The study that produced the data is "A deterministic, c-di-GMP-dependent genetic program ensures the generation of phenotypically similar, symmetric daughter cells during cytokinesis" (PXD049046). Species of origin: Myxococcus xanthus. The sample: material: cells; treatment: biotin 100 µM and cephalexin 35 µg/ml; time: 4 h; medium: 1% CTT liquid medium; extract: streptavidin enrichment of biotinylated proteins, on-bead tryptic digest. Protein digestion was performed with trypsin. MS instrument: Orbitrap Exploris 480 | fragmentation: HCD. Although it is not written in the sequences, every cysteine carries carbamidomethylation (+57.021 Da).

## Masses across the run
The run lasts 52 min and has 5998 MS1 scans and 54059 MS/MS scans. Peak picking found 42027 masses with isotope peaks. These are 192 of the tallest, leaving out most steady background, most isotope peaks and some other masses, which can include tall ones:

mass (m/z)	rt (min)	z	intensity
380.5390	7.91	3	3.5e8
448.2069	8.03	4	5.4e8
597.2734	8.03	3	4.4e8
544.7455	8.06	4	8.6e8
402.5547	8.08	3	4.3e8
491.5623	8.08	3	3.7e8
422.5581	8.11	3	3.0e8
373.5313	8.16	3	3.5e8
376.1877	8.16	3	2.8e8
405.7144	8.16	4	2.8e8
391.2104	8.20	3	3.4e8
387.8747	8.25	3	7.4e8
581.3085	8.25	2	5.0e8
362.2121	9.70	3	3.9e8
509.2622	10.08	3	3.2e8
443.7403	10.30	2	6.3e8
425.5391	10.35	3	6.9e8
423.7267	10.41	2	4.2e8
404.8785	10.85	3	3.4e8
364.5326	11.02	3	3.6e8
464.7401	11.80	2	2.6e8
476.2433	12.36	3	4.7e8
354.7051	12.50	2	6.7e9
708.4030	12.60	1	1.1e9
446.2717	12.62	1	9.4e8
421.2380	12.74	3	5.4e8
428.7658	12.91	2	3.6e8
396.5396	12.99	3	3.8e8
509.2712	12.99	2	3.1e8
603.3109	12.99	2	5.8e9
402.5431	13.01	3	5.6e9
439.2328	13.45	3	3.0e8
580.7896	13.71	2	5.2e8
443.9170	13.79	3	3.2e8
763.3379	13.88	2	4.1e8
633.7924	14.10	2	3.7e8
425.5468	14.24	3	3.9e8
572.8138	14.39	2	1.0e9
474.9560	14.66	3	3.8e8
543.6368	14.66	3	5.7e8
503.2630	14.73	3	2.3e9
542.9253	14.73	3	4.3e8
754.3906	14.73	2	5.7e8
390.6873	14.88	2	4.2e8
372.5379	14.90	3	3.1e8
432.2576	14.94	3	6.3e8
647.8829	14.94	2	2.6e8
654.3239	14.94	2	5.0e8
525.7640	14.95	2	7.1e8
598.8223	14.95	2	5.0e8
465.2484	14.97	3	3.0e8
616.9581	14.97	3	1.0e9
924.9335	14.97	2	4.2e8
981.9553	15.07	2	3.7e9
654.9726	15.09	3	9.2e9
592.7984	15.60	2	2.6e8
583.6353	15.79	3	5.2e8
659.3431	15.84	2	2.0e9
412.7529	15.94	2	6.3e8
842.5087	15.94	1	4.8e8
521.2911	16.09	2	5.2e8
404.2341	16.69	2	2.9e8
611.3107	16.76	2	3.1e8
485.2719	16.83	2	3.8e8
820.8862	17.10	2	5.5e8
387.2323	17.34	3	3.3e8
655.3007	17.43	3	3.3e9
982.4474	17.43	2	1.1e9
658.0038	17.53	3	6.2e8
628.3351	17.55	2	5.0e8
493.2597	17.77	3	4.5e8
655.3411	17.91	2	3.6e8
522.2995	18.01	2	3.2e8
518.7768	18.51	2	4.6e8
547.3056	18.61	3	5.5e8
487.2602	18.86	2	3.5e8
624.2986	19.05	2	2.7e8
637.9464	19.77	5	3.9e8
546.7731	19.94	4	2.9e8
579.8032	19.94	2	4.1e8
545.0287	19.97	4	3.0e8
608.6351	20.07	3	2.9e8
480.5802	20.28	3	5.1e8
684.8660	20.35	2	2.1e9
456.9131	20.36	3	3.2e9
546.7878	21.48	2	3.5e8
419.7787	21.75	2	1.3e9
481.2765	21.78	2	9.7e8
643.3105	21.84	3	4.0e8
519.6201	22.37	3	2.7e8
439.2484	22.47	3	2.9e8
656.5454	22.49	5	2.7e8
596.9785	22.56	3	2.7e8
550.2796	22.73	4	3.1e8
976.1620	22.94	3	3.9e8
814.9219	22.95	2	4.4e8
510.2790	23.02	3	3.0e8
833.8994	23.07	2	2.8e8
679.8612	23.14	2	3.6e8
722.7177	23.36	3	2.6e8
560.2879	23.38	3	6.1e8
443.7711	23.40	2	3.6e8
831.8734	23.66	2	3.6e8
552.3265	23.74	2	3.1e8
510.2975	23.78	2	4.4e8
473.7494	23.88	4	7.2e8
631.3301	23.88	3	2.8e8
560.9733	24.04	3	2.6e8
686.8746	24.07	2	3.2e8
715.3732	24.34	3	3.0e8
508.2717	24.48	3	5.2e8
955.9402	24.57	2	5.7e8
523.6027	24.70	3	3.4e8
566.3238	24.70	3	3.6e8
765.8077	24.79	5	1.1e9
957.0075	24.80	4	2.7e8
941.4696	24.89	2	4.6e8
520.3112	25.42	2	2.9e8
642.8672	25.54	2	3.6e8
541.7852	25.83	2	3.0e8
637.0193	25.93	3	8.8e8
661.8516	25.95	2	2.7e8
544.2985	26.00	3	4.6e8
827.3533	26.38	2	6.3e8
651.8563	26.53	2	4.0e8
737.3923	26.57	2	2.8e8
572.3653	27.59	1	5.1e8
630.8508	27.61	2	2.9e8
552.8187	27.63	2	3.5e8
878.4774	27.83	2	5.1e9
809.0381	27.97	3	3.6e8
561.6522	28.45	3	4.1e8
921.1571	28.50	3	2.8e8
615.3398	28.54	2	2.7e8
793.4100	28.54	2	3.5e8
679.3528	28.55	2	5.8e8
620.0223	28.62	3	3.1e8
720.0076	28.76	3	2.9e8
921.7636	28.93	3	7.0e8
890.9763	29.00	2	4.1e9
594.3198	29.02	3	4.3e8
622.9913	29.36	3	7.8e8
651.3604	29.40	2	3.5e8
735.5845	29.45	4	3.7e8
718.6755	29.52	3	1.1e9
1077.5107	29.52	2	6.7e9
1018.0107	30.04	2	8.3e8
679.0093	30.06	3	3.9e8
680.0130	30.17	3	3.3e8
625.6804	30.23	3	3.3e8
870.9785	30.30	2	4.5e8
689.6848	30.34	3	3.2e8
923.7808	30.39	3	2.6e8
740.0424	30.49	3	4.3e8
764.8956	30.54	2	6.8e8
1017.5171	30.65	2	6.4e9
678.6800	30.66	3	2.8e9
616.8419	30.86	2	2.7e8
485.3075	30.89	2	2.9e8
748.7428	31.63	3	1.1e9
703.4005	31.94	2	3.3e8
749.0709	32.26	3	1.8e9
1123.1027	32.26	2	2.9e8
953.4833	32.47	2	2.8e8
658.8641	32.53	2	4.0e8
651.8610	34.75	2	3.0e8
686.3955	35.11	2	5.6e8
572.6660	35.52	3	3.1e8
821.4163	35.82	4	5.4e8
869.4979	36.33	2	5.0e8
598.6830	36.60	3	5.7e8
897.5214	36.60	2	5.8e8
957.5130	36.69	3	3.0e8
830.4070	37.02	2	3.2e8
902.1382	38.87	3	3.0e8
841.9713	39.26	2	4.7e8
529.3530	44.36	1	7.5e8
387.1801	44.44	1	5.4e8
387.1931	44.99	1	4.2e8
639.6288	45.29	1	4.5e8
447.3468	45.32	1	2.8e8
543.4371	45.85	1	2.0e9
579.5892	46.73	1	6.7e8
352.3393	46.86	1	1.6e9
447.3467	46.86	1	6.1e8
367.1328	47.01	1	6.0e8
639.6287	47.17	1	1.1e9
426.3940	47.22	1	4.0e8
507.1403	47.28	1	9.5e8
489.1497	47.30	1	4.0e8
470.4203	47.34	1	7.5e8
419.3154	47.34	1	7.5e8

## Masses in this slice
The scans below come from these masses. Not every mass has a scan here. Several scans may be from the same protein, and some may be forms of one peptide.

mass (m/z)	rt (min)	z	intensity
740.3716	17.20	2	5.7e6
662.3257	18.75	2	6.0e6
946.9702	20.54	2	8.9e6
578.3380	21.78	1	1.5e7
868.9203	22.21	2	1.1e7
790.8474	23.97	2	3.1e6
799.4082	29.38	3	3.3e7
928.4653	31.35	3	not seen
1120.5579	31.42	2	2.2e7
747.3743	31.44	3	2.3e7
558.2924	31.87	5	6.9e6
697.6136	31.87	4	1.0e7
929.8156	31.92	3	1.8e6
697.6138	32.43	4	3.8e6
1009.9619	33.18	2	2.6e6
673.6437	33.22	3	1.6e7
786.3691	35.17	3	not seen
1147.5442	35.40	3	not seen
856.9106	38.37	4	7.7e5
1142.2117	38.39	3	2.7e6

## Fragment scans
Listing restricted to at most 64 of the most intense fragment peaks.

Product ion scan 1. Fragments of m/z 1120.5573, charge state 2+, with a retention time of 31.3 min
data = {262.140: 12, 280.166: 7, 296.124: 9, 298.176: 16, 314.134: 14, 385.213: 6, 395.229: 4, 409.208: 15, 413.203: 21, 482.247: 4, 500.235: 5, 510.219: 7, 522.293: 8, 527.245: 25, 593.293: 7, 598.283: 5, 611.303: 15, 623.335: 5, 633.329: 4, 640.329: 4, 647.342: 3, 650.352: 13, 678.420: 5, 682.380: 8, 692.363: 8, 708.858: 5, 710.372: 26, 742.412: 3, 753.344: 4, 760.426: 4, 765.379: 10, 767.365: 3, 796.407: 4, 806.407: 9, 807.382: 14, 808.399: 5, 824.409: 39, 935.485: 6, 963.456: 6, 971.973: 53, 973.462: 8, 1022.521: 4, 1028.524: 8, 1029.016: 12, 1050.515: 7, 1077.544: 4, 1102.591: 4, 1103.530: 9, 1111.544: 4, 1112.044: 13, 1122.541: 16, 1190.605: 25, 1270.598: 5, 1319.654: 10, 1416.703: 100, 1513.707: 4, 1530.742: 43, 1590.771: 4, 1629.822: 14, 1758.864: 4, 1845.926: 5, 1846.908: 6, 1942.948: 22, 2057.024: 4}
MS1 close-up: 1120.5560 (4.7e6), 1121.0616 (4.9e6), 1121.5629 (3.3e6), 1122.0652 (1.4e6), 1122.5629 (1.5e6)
Marked peaks:
- 262.140: y2
- 409.208: y3
- 522.293: y4
- 650.352: y5
- 765.379: y6
- 935.485: y8
- 1022.521: y9
- 1190.605: y11
- 1319.654: y12
- 1416.703: y13
- 708.858: y13^2
- 1530.742: y14
- 1629.822: y15
- 1758.864: y16
- 1942.948: y18
- 971.973: y18^2
- 1028.524: y19^2
- 298.176: b3
- 395.229: b4
- 611.303: b6
- 710.372: b7
- 824.409: b8
- 1050.515: b10
- 1590.771: b16
- 633.329: y5-NH3
- 1513.707: y14-NH3
- 963.456: y18-NH3^2
- 280.166: b3-H2O
- 593.293: b6-H2O
- 692.363: b7-H2O
- 806.407: b8-H2O
- 807.382: b8-NH3
- 1103.530: b11-H2O
- 682.380: a7
- 1111.544: precursor-H2O^2
- 1112.044: precursor-NH3^2
- 296.124: internal PSE-H2O
- 314.134: internal PSE
- 413.203: internal PSEV
- 527.245: internal PSEVN
- 598.283: internal PSGLDQ
Peptide: SPLPSEVNPEAPSGLDQLFDK [99%]
Source protein: Serine-threonine protein kinase (MXAN_1088, Q1DDC5)

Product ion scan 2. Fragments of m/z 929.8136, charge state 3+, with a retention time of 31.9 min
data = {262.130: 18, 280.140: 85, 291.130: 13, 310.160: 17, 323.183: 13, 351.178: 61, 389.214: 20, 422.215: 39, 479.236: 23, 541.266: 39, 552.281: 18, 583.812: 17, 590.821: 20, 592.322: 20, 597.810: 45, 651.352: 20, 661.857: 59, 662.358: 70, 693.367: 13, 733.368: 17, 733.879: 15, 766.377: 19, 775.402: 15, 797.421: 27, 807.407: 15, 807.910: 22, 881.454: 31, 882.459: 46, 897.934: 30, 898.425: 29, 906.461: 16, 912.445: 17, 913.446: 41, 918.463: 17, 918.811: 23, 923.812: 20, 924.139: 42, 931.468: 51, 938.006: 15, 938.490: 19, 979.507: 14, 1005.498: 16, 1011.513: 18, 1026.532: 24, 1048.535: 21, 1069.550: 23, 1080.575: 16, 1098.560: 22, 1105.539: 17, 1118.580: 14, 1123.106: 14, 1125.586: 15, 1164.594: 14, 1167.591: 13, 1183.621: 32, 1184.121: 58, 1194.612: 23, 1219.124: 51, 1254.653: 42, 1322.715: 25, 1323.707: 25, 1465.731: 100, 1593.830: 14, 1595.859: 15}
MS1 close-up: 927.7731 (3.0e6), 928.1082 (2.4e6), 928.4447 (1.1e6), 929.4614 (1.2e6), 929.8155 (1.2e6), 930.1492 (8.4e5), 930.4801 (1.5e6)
Marked peaks:
- 389.214: y4
- 552.281: y5
- 651.352: y6
- 766.377: y7
- 913.446: y8
- 1026.532: y9
- 1125.586: y10
- 1465.731: y13
- 733.368: y13^2
- 1593.830: y14
- 797.421: y14^2
- 979.507: y17^2
- 1098.560: y19^2
- 1183.621: y21^2
- 1219.124: y22^2
- 1254.653: y23^2
- 882.459: y24^3
- 280.140: b3
- 351.178: b4
- 422.215: b5
- 479.236: b6
- 592.322: b7
- 693.367: b8
- 541.266: b11^2
- 1194.612: b12
- 597.810: b12^2
- 1322.715: b13
- 661.857: b13^2
- 881.454: b17^2
- 938.006: b18^2
- 1118.580: b21^2
- 262.130: b3-H2O
- 323.183: a4
- 923.812: precursor-H2O^3
- 924.139: precursor-NH3^3
- 662.358: b13^2 isotope
- 1184.121: y21^2 isotope
- 1323.707: b13 isotope
Peptide: AAHAAGLTHHNIKPENVLFDVYGNAK [99%]
Source protein: Serine-threonine protein kinase (MXAN_1088, Q1DDC5)

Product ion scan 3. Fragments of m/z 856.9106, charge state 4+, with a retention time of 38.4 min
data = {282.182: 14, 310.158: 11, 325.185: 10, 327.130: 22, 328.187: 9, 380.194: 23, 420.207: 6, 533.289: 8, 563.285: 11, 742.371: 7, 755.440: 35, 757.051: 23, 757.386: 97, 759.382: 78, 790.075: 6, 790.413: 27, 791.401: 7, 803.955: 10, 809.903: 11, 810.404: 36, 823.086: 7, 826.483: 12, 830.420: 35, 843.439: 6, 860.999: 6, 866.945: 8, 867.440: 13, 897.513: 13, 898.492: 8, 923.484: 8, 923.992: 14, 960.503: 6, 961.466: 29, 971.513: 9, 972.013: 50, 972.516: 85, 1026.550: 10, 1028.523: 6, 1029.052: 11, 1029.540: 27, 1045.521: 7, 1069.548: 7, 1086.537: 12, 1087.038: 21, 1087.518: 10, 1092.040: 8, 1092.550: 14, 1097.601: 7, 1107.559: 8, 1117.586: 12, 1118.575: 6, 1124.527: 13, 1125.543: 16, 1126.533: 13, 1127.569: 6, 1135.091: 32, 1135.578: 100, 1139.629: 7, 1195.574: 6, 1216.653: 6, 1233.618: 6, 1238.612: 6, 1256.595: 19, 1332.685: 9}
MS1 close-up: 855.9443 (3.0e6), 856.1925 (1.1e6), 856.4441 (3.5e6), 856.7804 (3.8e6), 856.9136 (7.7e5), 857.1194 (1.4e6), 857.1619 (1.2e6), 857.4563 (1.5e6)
Marked peaks:
- 420.207: y3
- 533.289: y4
- 759.382: y6
- 380.194: y6^2
- 830.420: y7
- 961.466: y8
- 1124.527: y9
- 1195.574: y10
- 328.187: b3
- 1125.543: b9
- 563.285: b9^2
- 1256.595: b10
- 1107.559: b9-H2O
- 1238.612: b10-H2O
- 325.185: internal PQV
Peptide: VVEVDATK(+226.08)GMPQVFVGTGGMAYMAPELMNR [30%]
Source protein: Serine-threonine protein kinase (MXAN_1088, Q1DDC5), if the peptide is right

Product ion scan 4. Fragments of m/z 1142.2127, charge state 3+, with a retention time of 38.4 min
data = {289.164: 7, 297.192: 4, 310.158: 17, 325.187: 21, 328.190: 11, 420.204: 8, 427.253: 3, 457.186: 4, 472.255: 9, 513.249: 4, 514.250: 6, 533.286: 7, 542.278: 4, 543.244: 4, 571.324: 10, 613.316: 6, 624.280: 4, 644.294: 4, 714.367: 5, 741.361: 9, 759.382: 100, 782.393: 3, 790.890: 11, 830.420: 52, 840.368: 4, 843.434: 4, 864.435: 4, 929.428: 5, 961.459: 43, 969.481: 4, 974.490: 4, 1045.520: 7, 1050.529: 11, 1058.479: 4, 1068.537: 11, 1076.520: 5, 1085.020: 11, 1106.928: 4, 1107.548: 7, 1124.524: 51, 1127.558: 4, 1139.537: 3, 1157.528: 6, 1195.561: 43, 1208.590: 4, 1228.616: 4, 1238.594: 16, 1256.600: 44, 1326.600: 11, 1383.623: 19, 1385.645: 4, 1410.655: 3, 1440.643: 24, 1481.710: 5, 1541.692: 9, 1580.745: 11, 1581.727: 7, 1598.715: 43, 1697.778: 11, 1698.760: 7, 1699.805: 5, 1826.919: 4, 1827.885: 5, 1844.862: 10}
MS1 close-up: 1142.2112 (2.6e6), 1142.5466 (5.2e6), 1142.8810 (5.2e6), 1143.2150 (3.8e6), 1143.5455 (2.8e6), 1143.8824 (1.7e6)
Marked peaks:
- 289.164: y2
- 420.204: y3
- 533.286: y4
- 759.382: y6
- 830.420: y7
- 961.459: y8
- 1124.524: y9
- 1195.561: y10
- 1326.600: y11
- 1383.623: y12
- 1440.643: y13
- 1541.692: y14
- 1598.715: y15
- 1697.778: y16
- 1844.862: y17
- 1085.020: y20^2
- 328.190: b3
- 427.253: b4
- 542.278: b5
- 613.316: b6
- 714.367: b7
- 1068.537: b8
- 1256.600: b10
- 1481.710: b12
- 741.361: b12^2
- 790.890: b13^2
- 864.435: b14^2
- 1826.919: b15
- 1050.529: b8-H2O
- 1107.548: b9-H2O
- 1238.594: b10-H2O
- 325.187: internal PQV
- 472.255: internal PQVF
- 513.249: internal TK(+226.08)G
- 543.244: internal K(+226.08)GM
- 571.324: internal PQVFV
- 644.294: internal TK(+226.08)GM
Peptide: VVEVDATK(+226.08)GMPQVFVGTGGMAYMAPELMNR [90%]
Source protein: Serine-threonine protein kinase (MXAN_1088, Q1DDC5)

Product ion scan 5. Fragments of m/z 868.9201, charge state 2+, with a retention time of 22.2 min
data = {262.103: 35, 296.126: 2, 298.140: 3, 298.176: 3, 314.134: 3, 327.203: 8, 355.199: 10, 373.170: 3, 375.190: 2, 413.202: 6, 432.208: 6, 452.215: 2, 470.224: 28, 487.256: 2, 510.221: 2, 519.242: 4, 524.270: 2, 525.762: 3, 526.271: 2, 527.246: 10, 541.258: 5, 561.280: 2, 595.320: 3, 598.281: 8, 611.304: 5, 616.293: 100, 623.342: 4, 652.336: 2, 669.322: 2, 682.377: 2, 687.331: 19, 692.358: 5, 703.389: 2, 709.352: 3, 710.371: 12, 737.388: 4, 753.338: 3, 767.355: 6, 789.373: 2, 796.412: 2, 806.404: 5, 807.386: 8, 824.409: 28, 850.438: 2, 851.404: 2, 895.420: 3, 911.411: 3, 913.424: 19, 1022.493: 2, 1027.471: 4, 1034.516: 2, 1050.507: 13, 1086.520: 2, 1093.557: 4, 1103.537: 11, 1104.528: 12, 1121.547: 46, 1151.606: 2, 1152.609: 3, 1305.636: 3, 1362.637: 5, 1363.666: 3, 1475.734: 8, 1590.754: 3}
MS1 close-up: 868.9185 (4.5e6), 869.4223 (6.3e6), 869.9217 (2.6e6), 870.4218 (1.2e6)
Against scan 1, the neutral mass is about 503.27 Da lighter. The peaks in common include that scan's b3, b6, b7, b8, b10 and b16. Shifted by that mass: scan 1's y6 to 262.103 (y2 here), y8 to 432.208 (y4 here), y9 to 519.242 (y5 here), y11 to 687.331 (y7 here), y13 to 913.424 (y9 here).
Marked peaks:
- 262.103: y2
- 375.190: y3
- 432.208: y4
- 519.242: y5
- 616.293: y6
- 687.331: y7
- 913.424: y9
- 1027.471: y10
- 298.176: b3
- 611.304: b6
- 710.371: b7
- 824.409: b8
- 1050.507: b10
- 1121.547: b11
- 1305.636: b13
- 1475.734: b15
- 1590.754: b16
- 598.281: y6-H2O
- 669.322: y7-H2O
- 895.420: y9-H2O
- 692.358: b7-H2O
- 806.404: b8-H2O
- 807.386: b8-NH3
- 1103.537: b11-H2O
- 1104.528: b11-NH3
- 682.377: a7
- 1093.557: a11
- 296.126: internal PSE-H2O
- 298.140: internal PEA
- 314.134: internal PSE
- 355.199: internal PSGL
- 373.170: internal SGLD
- 413.202: internal PSEV
- 470.224: internal PSGLD
- 524.270: internal PLPSE
- 527.246: internal PSEVN
- 623.342: internal PLPSEV
Peptide: SPLPSEVNPEAPSGLDQ [99%]
Source protein: Serine-threonine protein kinase (MXAN_1088, Q1DDC5)

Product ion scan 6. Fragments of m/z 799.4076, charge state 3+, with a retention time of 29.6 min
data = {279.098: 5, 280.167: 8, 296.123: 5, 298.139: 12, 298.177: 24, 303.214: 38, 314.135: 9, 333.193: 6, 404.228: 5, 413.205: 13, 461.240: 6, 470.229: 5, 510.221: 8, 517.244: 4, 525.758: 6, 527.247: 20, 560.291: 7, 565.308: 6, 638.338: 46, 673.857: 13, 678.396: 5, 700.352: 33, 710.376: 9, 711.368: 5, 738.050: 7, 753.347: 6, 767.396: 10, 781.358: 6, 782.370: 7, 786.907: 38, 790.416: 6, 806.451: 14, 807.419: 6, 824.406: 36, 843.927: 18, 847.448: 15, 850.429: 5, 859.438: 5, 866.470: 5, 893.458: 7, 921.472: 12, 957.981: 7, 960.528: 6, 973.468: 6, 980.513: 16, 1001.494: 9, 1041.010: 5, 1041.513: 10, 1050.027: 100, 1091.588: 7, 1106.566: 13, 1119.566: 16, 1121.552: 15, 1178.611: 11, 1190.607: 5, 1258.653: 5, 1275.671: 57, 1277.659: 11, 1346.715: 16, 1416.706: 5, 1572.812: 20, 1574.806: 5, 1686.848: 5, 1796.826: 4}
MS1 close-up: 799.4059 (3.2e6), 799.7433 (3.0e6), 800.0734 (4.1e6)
Marked peaks: none made
Peptide: no reliable match

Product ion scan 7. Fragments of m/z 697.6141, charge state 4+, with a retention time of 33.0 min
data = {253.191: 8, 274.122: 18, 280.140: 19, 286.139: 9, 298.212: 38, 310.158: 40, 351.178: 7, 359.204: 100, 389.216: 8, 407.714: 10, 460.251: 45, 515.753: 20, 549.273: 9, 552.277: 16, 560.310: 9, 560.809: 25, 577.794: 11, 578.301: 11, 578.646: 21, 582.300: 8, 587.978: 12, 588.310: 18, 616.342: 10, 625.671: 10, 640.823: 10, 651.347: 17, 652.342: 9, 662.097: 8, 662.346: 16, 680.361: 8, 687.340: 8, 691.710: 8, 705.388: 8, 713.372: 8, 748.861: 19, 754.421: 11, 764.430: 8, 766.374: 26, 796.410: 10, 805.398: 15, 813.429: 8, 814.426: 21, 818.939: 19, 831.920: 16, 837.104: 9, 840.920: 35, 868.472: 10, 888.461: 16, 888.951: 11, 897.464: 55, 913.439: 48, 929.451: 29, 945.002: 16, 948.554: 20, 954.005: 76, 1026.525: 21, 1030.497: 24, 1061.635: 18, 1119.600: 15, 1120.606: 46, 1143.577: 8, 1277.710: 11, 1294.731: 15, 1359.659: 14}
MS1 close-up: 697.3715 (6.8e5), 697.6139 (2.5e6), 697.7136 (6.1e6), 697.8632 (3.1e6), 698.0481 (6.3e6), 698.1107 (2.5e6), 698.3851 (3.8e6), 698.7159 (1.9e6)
The same neutral mass as scan 2, at another charge. Shared peaks include that scan's b3, b4, y4, y5, y6, y7, y8 and y9.
Marked peaks:
- 389.216: y4
- 552.277: y5
- 651.347: y6
- 766.374: y7
- 913.439: y8
- 1026.525: y9
- 662.097: y24^4
- 280.140: b3
- 351.178: b4
- 831.920: b16^2
- 587.978: b17^3
- 625.671: b18^3
- 588.310: b17^3 isotope
- 662.346: y24^4 isotope
Peptide: AAHAAGLTHHNIKPENVLFDVYGNAK [90%]
Source protein: Serine-threonine protein kinase (MXAN_1088, Q1DDC5)

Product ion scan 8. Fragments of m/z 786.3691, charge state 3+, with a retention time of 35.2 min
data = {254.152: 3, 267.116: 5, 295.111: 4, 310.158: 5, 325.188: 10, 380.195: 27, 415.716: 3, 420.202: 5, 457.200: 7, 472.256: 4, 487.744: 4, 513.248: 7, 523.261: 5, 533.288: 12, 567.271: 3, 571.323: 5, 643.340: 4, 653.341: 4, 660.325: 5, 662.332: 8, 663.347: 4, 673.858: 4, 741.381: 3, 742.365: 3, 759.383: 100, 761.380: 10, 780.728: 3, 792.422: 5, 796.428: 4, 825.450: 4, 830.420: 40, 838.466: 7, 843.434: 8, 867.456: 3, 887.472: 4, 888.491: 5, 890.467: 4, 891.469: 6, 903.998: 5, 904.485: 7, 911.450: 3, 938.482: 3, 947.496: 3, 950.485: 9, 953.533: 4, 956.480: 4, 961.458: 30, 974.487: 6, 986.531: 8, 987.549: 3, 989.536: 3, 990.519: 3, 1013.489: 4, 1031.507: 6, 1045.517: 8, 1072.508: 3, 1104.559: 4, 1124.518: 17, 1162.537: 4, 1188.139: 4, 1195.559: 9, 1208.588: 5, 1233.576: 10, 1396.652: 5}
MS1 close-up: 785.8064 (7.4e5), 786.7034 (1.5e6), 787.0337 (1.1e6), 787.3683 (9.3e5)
Against scan 4, the neutral mass is about 1067.53 Da lighter. Recurring here: that scan's y3, y4, y7, y8, y9 and y10. Shifted by that mass: that scan's b15 to 759.383 (b7 here).
Marked peaks:
- 420.202: y3
- 533.288: y4
- 662.332: y5
- 380.195: y6^2
- 830.420: y7
- 415.716: y7^2
- 961.458: y8
- 1124.518: y9
- 1195.559: y10
- 513.248: b5
- 660.325: b6
- 759.383: b7
- 974.487: b10
- 1031.507: b11
- 1162.537: b12
- 1233.576: b13
- 1396.652: b14
- 741.381: b7-H2O
- 742.365: b7-NH3
- 956.480: b10-H2O
- 1013.489: b11-H2O
- 267.116: internal YM-CO
- 295.111: internal YM
- 325.188: internal PQV
- 472.256: internal PQVF
- 571.323: internal PQVFV
Peptide: GMPQVFVGTGGMAYMAPELMNR [99%]
Source protein: Serine-threonine protein kinase (MXAN_1088, Q1DDC5)

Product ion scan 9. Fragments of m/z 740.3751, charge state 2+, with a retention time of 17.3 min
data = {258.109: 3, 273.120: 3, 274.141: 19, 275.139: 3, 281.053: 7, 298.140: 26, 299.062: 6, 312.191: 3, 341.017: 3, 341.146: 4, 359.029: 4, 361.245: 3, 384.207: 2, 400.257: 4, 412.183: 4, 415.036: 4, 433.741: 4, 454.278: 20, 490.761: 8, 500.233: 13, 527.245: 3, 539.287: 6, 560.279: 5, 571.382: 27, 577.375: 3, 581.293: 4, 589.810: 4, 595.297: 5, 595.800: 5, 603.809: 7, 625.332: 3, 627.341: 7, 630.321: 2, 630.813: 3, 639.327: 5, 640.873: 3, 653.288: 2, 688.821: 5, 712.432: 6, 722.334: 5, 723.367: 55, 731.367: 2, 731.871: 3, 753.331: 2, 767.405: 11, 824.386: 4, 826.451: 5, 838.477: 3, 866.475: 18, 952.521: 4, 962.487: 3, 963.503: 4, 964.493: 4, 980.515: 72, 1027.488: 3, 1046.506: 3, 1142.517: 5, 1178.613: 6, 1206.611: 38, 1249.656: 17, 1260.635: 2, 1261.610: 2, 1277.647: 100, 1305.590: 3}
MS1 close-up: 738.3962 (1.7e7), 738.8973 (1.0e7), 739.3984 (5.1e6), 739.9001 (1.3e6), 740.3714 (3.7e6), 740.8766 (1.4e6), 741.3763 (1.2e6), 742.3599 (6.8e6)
Marked peaks:
- 274.141: y3
- 500.233: y5
- 454.278: b4
- 767.405: b7
- 384.207: b7^2
- 866.475: b8
- 433.741: b8^2
- 980.515: b9
- 490.761: b9^2
- 539.287: b10^2
- 1206.611: b11
- 603.809: b11^2
- 1277.647: b12
- 639.327: b12^2
- 824.386: y8-H2O
- 595.297: b11-NH3^2
- 630.321: b12-H2O^2
- 630.813: b12-NH3^2
- 838.477: a8
- 952.521: a9
- 1178.613: a11
- 1249.656: a12
- 731.367: precursor-H2O^2
- 298.140: internal PEA
- 341.146: internal NPE
- 412.183: internal NPEA
- 527.245: internal PSEVN
- 595.800: b11-NH3^2 isotope
- 731.871: precursor-H2O^2 isotope
Peptide: RSPLPSEVNPEAPS [99%]
Source protein: Serine-threonine protein kinase (MXAN_1088, Q1DDC5)

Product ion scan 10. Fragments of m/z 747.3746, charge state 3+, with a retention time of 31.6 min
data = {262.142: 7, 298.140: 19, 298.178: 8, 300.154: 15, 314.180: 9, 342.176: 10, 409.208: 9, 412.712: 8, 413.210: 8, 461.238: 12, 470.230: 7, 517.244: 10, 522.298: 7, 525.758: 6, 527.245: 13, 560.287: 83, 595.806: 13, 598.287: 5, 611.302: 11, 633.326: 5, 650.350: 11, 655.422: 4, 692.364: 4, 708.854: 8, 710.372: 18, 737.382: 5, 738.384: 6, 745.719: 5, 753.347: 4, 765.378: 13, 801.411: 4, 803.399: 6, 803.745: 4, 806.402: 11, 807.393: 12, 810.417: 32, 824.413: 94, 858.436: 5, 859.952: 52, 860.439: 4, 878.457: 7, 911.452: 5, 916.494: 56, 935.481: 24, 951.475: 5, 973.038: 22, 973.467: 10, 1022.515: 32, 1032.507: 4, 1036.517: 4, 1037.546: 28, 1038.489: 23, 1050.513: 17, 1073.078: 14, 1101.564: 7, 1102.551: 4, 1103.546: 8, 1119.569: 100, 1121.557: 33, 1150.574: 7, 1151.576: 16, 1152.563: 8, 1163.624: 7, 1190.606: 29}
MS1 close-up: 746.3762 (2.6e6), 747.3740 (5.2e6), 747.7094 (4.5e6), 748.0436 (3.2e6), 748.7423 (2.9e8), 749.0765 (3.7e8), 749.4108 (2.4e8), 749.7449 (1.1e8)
The same neutral mass as scan 1, in a different charge state and at about the same time. Shared peaks include that scan's y2, y3, y5, y6, y8, y9, y11 and y13^2.
Marked peaks:
- 262.142: y2
- 409.208: y3
- 650.350: y5
- 765.378: y6
- 878.457: y7
- 935.481: y8
- 1022.515: y9
- 1119.569: y10
- 560.287: y10^2
- 1190.606: y11
- 595.806: y11^2
- 708.854: y13^2
- 298.178: b3
- 611.302: b6
- 710.372: b7
- 824.413: b8
- 1050.513: b10
- 1121.557: b11
- 633.326: y5-NH3
- 1101.564: y10-H2O
- 1102.551: y10-NH3
- 692.364: b7-H2O
- 806.402: b8-H2O
- 807.393: b8-NH3
- 1032.507: b10-H2O
- 1103.546: b11-H2O
- 298.140: internal PEA
- 527.245: internal PSEVN
- 598.287: internal PSGLDQ
Peptide: SPLPSEVNPEAPSGLDQLFDK [99%]
Source protein: Serine-threonine protein kinase (MXAN_1088, Q1DDC5)

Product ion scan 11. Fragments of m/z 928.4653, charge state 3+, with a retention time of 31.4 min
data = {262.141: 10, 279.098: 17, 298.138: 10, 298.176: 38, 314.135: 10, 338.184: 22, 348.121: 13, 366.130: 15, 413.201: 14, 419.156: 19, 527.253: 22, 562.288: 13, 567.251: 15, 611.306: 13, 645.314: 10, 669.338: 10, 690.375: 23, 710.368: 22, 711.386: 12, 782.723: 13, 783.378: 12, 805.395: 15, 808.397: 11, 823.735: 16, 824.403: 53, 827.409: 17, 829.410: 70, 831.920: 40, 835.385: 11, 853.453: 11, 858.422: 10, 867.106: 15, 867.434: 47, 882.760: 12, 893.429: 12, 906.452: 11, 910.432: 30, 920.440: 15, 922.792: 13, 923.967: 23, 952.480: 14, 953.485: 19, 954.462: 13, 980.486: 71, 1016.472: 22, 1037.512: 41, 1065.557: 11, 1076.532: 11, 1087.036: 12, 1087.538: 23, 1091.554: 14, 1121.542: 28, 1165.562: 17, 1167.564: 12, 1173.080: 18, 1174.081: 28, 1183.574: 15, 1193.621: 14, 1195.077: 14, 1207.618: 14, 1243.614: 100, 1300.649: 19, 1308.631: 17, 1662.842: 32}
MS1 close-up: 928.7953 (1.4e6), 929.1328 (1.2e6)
Compared with scan 10, the neutral mass is about 543.27 Da heavier. Recurring here: that scan's b3, b6, b7, b8, b11 and y2. Shifted by that mass, divided by the ion's charge: that scan's y3 to 952.480 (y8 here), y5 to 1193.621 (y10 here), y6 to 1308.631 (y11 here), y10 to 1662.842 (y15 here), y10^2 to 831.920 (y15^2 here).
Marked peaks:
- 262.141: y2
- 562.288: y5
- 690.375: y6
- 805.395: y7
- 952.480: y8
- 1065.557: y9
- 1193.621: y10
- 1308.631: y11
- 1662.842: y15
- 831.920: y15^2
- 867.434: y16^2
- 980.486: y18^2
- 1037.512: y19^2
- 1087.036: y20^2
- 1195.077: y22^2
- 1243.614: y23^2
- 829.410: y23^3
- 867.106: y24^3
- 298.176: b3
- 611.306: b6
- 710.368: b7
- 824.403: b8
- 1121.542: b11
- 858.422: y16-H2O^2
- 922.792: precursor-NH3^3
- 298.138: internal PEA
- 314.135: internal PSE
- 413.201: internal PSEV
- 1087.538: y20^2 isotope
Peptide: SPLPSEVNPEAPSGLDQLFDKATQDK [99%]
Source protein: Serine-threonine protein kinase (MXAN_1088, Q1DDC5)

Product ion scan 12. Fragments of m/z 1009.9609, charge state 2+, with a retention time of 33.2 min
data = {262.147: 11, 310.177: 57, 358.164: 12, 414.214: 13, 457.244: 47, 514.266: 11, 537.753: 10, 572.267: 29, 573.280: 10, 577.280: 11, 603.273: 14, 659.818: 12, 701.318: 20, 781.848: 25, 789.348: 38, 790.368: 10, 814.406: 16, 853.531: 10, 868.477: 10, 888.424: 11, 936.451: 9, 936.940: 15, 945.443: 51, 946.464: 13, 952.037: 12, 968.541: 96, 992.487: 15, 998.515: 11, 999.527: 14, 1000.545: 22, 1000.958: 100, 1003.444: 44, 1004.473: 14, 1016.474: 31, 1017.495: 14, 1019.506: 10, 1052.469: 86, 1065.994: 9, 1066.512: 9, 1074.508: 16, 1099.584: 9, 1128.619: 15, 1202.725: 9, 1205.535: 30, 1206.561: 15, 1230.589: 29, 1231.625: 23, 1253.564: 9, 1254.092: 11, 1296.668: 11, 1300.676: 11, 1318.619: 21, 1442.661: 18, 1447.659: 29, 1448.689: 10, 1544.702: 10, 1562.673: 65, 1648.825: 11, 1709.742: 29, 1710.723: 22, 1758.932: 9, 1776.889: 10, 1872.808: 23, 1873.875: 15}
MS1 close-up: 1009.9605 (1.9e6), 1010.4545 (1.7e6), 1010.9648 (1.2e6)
Marked peaks:
- 310.177: y2
- 457.244: y3
- 572.267: y4
- 701.318: y5
- 814.406: y6
- 945.443: y7
- 1016.474: y8
- 1230.589: y10
- 1442.661: y12
- 414.214: b3
- 577.280: b4
- 789.348: b6
- 888.424: b7
- 1003.444: b8
- 537.753: b9^2
- 1205.535: b10
- 603.273: b10^2
- 1318.619: b11
- 659.818: b11^2
- 1447.659: b12
- 1562.673: b13
- 781.848: b13^2
- 1709.742: b14
- 1872.808: b15
- 936.451: y15-H2O^2
- 936.940: y15-NH3^2
- 1000.958: precursor-H2O^2
- 358.164: internal LED
Peptide: EQRYPDVDAMLEDFYK [99%]
Source protein: Serine-threonine protein kinase (MXAN_1088, Q1DDC5)

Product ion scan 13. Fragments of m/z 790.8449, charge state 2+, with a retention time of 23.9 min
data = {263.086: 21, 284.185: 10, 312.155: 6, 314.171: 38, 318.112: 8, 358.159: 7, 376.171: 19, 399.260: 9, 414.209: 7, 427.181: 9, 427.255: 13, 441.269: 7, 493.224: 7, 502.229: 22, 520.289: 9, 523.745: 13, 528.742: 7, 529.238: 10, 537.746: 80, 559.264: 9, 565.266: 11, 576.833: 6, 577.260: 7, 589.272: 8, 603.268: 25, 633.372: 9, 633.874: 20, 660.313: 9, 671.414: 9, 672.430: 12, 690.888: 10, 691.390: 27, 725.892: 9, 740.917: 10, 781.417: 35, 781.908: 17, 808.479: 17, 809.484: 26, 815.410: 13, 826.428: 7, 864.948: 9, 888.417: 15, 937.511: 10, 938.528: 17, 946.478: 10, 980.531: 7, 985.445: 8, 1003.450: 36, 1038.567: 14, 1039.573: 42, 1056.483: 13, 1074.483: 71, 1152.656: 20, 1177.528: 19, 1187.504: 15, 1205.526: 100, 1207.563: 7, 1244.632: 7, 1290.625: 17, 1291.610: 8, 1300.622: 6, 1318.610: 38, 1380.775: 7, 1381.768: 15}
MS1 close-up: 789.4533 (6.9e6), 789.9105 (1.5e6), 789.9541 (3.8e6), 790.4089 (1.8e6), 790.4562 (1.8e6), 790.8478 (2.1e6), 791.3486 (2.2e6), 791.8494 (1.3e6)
Relative to scan 12, the neutral mass is about 438.23 Da lighter. Recurring here: that scan's b3, b7, b8, b9^2, b10, b10^2 and b11. Moved by the same mass: that scan's y5 to 263.086 (y2 here), y6 to 376.171 (y3 here).
Marked peaks:
- 263.086: y2
- 376.171: y3
- 414.209: b3
- 888.417: b7
- 1003.450: b8
- 502.229: b8^2
- 1074.483: b9
- 537.746: b9^2
- 1205.526: b10
- 603.268: b10^2
- 1318.610: b11
- 358.159: y3-H2O
- 559.264: b4-H2O
- 985.445: b8-H2O
- 493.224: b8-H2O^2
- 1056.483: b9-H2O
- 528.742: b9-H2O^2
- 529.238: b9-NH3^2
- 1187.504: b10-H2O
- 1177.528: a10
- 312.155: internal PDV
- 318.112: internal DAM
- 427.181: internal PDVD
Peptide: EQRYPDVDAMLED [99%]
Source protein: Serine-threonine protein kinase (MXAN_1088, Q1DDC5)

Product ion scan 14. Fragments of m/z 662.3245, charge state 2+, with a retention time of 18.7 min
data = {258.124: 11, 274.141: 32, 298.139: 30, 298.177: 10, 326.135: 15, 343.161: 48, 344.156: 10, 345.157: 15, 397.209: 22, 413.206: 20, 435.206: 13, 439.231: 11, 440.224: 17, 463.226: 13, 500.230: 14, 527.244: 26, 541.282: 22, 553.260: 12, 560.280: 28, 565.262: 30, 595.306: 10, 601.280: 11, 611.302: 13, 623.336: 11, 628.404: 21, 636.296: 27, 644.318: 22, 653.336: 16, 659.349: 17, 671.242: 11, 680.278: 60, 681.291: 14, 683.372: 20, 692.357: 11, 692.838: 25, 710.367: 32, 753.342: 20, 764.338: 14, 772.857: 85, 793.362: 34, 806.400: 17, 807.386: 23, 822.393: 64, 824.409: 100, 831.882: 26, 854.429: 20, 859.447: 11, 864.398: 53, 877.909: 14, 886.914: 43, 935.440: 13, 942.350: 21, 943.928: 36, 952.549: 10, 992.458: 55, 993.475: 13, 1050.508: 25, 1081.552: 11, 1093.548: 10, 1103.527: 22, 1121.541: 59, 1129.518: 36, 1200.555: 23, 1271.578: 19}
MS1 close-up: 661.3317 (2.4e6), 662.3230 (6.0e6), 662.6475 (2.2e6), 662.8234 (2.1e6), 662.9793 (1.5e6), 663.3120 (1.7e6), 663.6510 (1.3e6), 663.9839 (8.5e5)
Against scan 9, the neutral mass is about 156.10 Da lighter. Recurring here: that scan's y3 and y5. Shifted by that mass: scan 9's b4 to 298.177 (b3 here), b7 to 611.302 (b6 here), b8 to 710.367 (b7 here), b9 to 824.409 (b8 here), b11 to 1050.508 (b10 here).
Marked peaks:
- 274.141: y3
- 500.230: y5
- 298.177: b3
- 611.302: b6
- 710.367: b7
- 824.409: b8
- 1050.508: b10
- 1121.541: b11
- 692.357: b7-H2O
- 806.400: b8-H2O
- 807.386: b8-NH3
- 1103.527: b11-H2O
- 1093.548: a11
- 298.139: internal PEA
- 343.161: internal EVN
- 527.244: internal PSEVN
- 623.336: internal PLPSEV
Peptide: SPLPSEVNPEAPS [99%]
Source protein: Serine-threonine protein kinase (MXAN_1088, Q1DDC5)

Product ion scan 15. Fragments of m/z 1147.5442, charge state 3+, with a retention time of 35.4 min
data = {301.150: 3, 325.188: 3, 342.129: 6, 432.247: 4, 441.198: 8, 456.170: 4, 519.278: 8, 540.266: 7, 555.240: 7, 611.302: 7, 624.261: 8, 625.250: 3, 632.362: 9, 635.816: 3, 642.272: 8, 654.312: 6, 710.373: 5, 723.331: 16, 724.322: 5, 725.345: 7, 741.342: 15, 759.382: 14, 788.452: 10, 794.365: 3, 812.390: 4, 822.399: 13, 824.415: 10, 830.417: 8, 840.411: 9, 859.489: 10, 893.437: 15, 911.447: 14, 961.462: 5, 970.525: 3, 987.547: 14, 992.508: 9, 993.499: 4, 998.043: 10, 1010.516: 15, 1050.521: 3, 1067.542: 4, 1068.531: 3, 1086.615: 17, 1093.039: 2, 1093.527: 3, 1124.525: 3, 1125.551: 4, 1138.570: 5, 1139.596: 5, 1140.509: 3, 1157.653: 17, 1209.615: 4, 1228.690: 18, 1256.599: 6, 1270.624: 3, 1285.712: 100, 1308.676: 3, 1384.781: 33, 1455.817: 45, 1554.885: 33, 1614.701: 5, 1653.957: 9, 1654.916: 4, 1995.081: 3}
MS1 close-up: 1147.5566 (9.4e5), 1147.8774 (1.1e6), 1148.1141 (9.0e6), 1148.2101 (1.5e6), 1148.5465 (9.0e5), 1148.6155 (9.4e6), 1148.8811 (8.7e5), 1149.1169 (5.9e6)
Marked peaks: none made
Peptide: none found

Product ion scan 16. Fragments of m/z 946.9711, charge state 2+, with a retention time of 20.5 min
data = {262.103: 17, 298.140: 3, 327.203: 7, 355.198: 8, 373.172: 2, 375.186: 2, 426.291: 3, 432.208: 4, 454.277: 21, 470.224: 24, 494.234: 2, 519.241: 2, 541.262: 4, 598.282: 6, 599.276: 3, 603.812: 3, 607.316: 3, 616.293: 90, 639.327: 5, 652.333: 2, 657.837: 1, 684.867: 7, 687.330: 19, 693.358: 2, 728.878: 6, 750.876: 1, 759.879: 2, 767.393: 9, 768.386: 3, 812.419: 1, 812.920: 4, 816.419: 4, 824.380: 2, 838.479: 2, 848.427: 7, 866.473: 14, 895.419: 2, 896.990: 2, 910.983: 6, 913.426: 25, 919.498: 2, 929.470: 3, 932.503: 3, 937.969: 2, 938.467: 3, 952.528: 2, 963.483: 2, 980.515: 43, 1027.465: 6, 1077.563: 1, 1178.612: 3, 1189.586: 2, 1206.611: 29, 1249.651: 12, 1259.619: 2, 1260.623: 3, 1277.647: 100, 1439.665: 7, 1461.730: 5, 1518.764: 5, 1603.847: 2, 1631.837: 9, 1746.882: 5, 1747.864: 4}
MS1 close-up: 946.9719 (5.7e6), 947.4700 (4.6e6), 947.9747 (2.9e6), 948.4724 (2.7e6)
Relative to scan 5, the neutral mass is about 156.10 Da heavier. The peaks in common include that scan's y2, y3, y4, y5, y6, y7, y9 and y10. Shifted by that mass: that scan's b3 to 454.277 (b4 here), b7 to 866.473 (b8 here), b8 to 980.515 (b9 here), b10 to 1206.611 (b11 here), b11 to 1277.647 (b12 here).
Marked peaks:
- 262.103: y2
- 375.186: y3
- 432.208: y4
- 519.241: y5
- 616.293: y6
- 687.330: y7
- 913.426: y9
- 1027.465: y10
- 1439.665: y14
- 454.277: b4
- 866.473: b8
- 980.515: b9
- 1077.563: b10
- 1206.611: b11
- 603.812: b11^2
- 1277.647: b12
- 639.327: b12^2
- 1461.730: b14
- 1518.764: b15
- 759.879: b15^2
- 1631.837: b16
- 816.419: b16^2
- 598.282: y6-H2O
- 895.419: y9-H2O
- 963.483: b9-NH3
- 1189.586: b11-NH3
- 1260.623: b12-NH3
- 750.876: b15-H2O^2
- 838.479: a8
- 1178.612: a11
- 1249.651: a12
- 1603.847: a16
- 937.969: precursor-H2O^2
- 298.140: internal PEA
- 355.198: internal PSGL
- 373.172: internal SGLD
- 470.224: internal PSGLD
- 938.467: precursor-H2O^2 isotope
Peptide: RSPLPSEVNPEAPSGLDQ [99%]
Source protein: Serine-threonine protein kinase (MXAN_1088, Q1DDC5)

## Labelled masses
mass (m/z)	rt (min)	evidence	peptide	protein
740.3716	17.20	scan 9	RSPLPSEVNPEAPS	Serine-threonine protein kinase (Q1DDC5)
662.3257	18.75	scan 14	SPLPSEVNPEAPS	Serine-threonine protein kinase (Q1DDC5)
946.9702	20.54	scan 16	RSPLPSEVNPEAPSGLDQ	Serine-threonine protein kinase (Q1DDC5)
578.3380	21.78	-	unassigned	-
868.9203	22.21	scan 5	SPLPSEVNPEAPSGLDQ	Serine-threonine protein kinase (Q1DDC5)
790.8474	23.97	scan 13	EQRYPDVDAMLED	Serine-threonine protein kinase (Q1DDC5)
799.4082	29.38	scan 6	unassigned	-
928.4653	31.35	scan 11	SPLPSEVNPEAPSGLDQLFDKATQDK	Serine-threonine protein kinase (Q1DDC5)
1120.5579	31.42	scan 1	SPLPSEVNPEAPSGLDQLFDK	Serine-threonine protein kinase (Q1DDC5)
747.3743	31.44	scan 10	SPLPSEVNPEAPSGLDQLFDK	Serine-threonine protein kinase (Q1DDC5)
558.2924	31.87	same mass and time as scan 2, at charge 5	AAHAAGLTHHNIKPENVLFDVYGNAK	Serine-threonine protein kinase (Q1DDC5)
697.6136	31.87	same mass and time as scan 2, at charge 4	AAHAAGLTHHNIKPENVLFDVYGNAK	Serine-threonine protein kinase (Q1DDC5)
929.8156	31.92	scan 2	AAHAAGLTHHNIKPENVLFDVYGNAK	Serine-threonine protein kinase (Q1DDC5)
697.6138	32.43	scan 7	AAHAAGLTHHNIKPENVLFDVYGNAK	Serine-threonine protein kinase (Q1DDC5)
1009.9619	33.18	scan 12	EQRYPDVDAMLEDFYK	Serine-threonine protein kinase (Q1DDC5)
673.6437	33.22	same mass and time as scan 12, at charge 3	EQRYPDVDAMLEDFYK	Serine-threonine protein kinase (Q1DDC5)
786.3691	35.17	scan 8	GMPQVFVGTGGMAYMAPELMNR	Serine-threonine protein kinase (Q1DDC5)
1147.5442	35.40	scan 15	unassigned	-
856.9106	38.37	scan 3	VVEVDATK(+226.08)GMPQVFVGTGGMAYMAPELMNR (only a guess)	Serine-threonine protein kinase (Q1DDC5), if the peptide is right
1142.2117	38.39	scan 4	VVEVDATK(+226.08)GMPQVFVGTGGMAYMAPELMNR	Serine-threonine protein kinase (Q1DDC5)

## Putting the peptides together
- Scans 1, 2, 4, 5, 7, 8, 9, 10, 11, 12, 13, 14 and 16: 11 peptides of Serine-threonine protein kinase (MXAN_1088, Q1DDC5). These scans cover residues 358-383, 392-421, 451-477 and 479-494 of its 516 residues. Scan 3 may belong here too.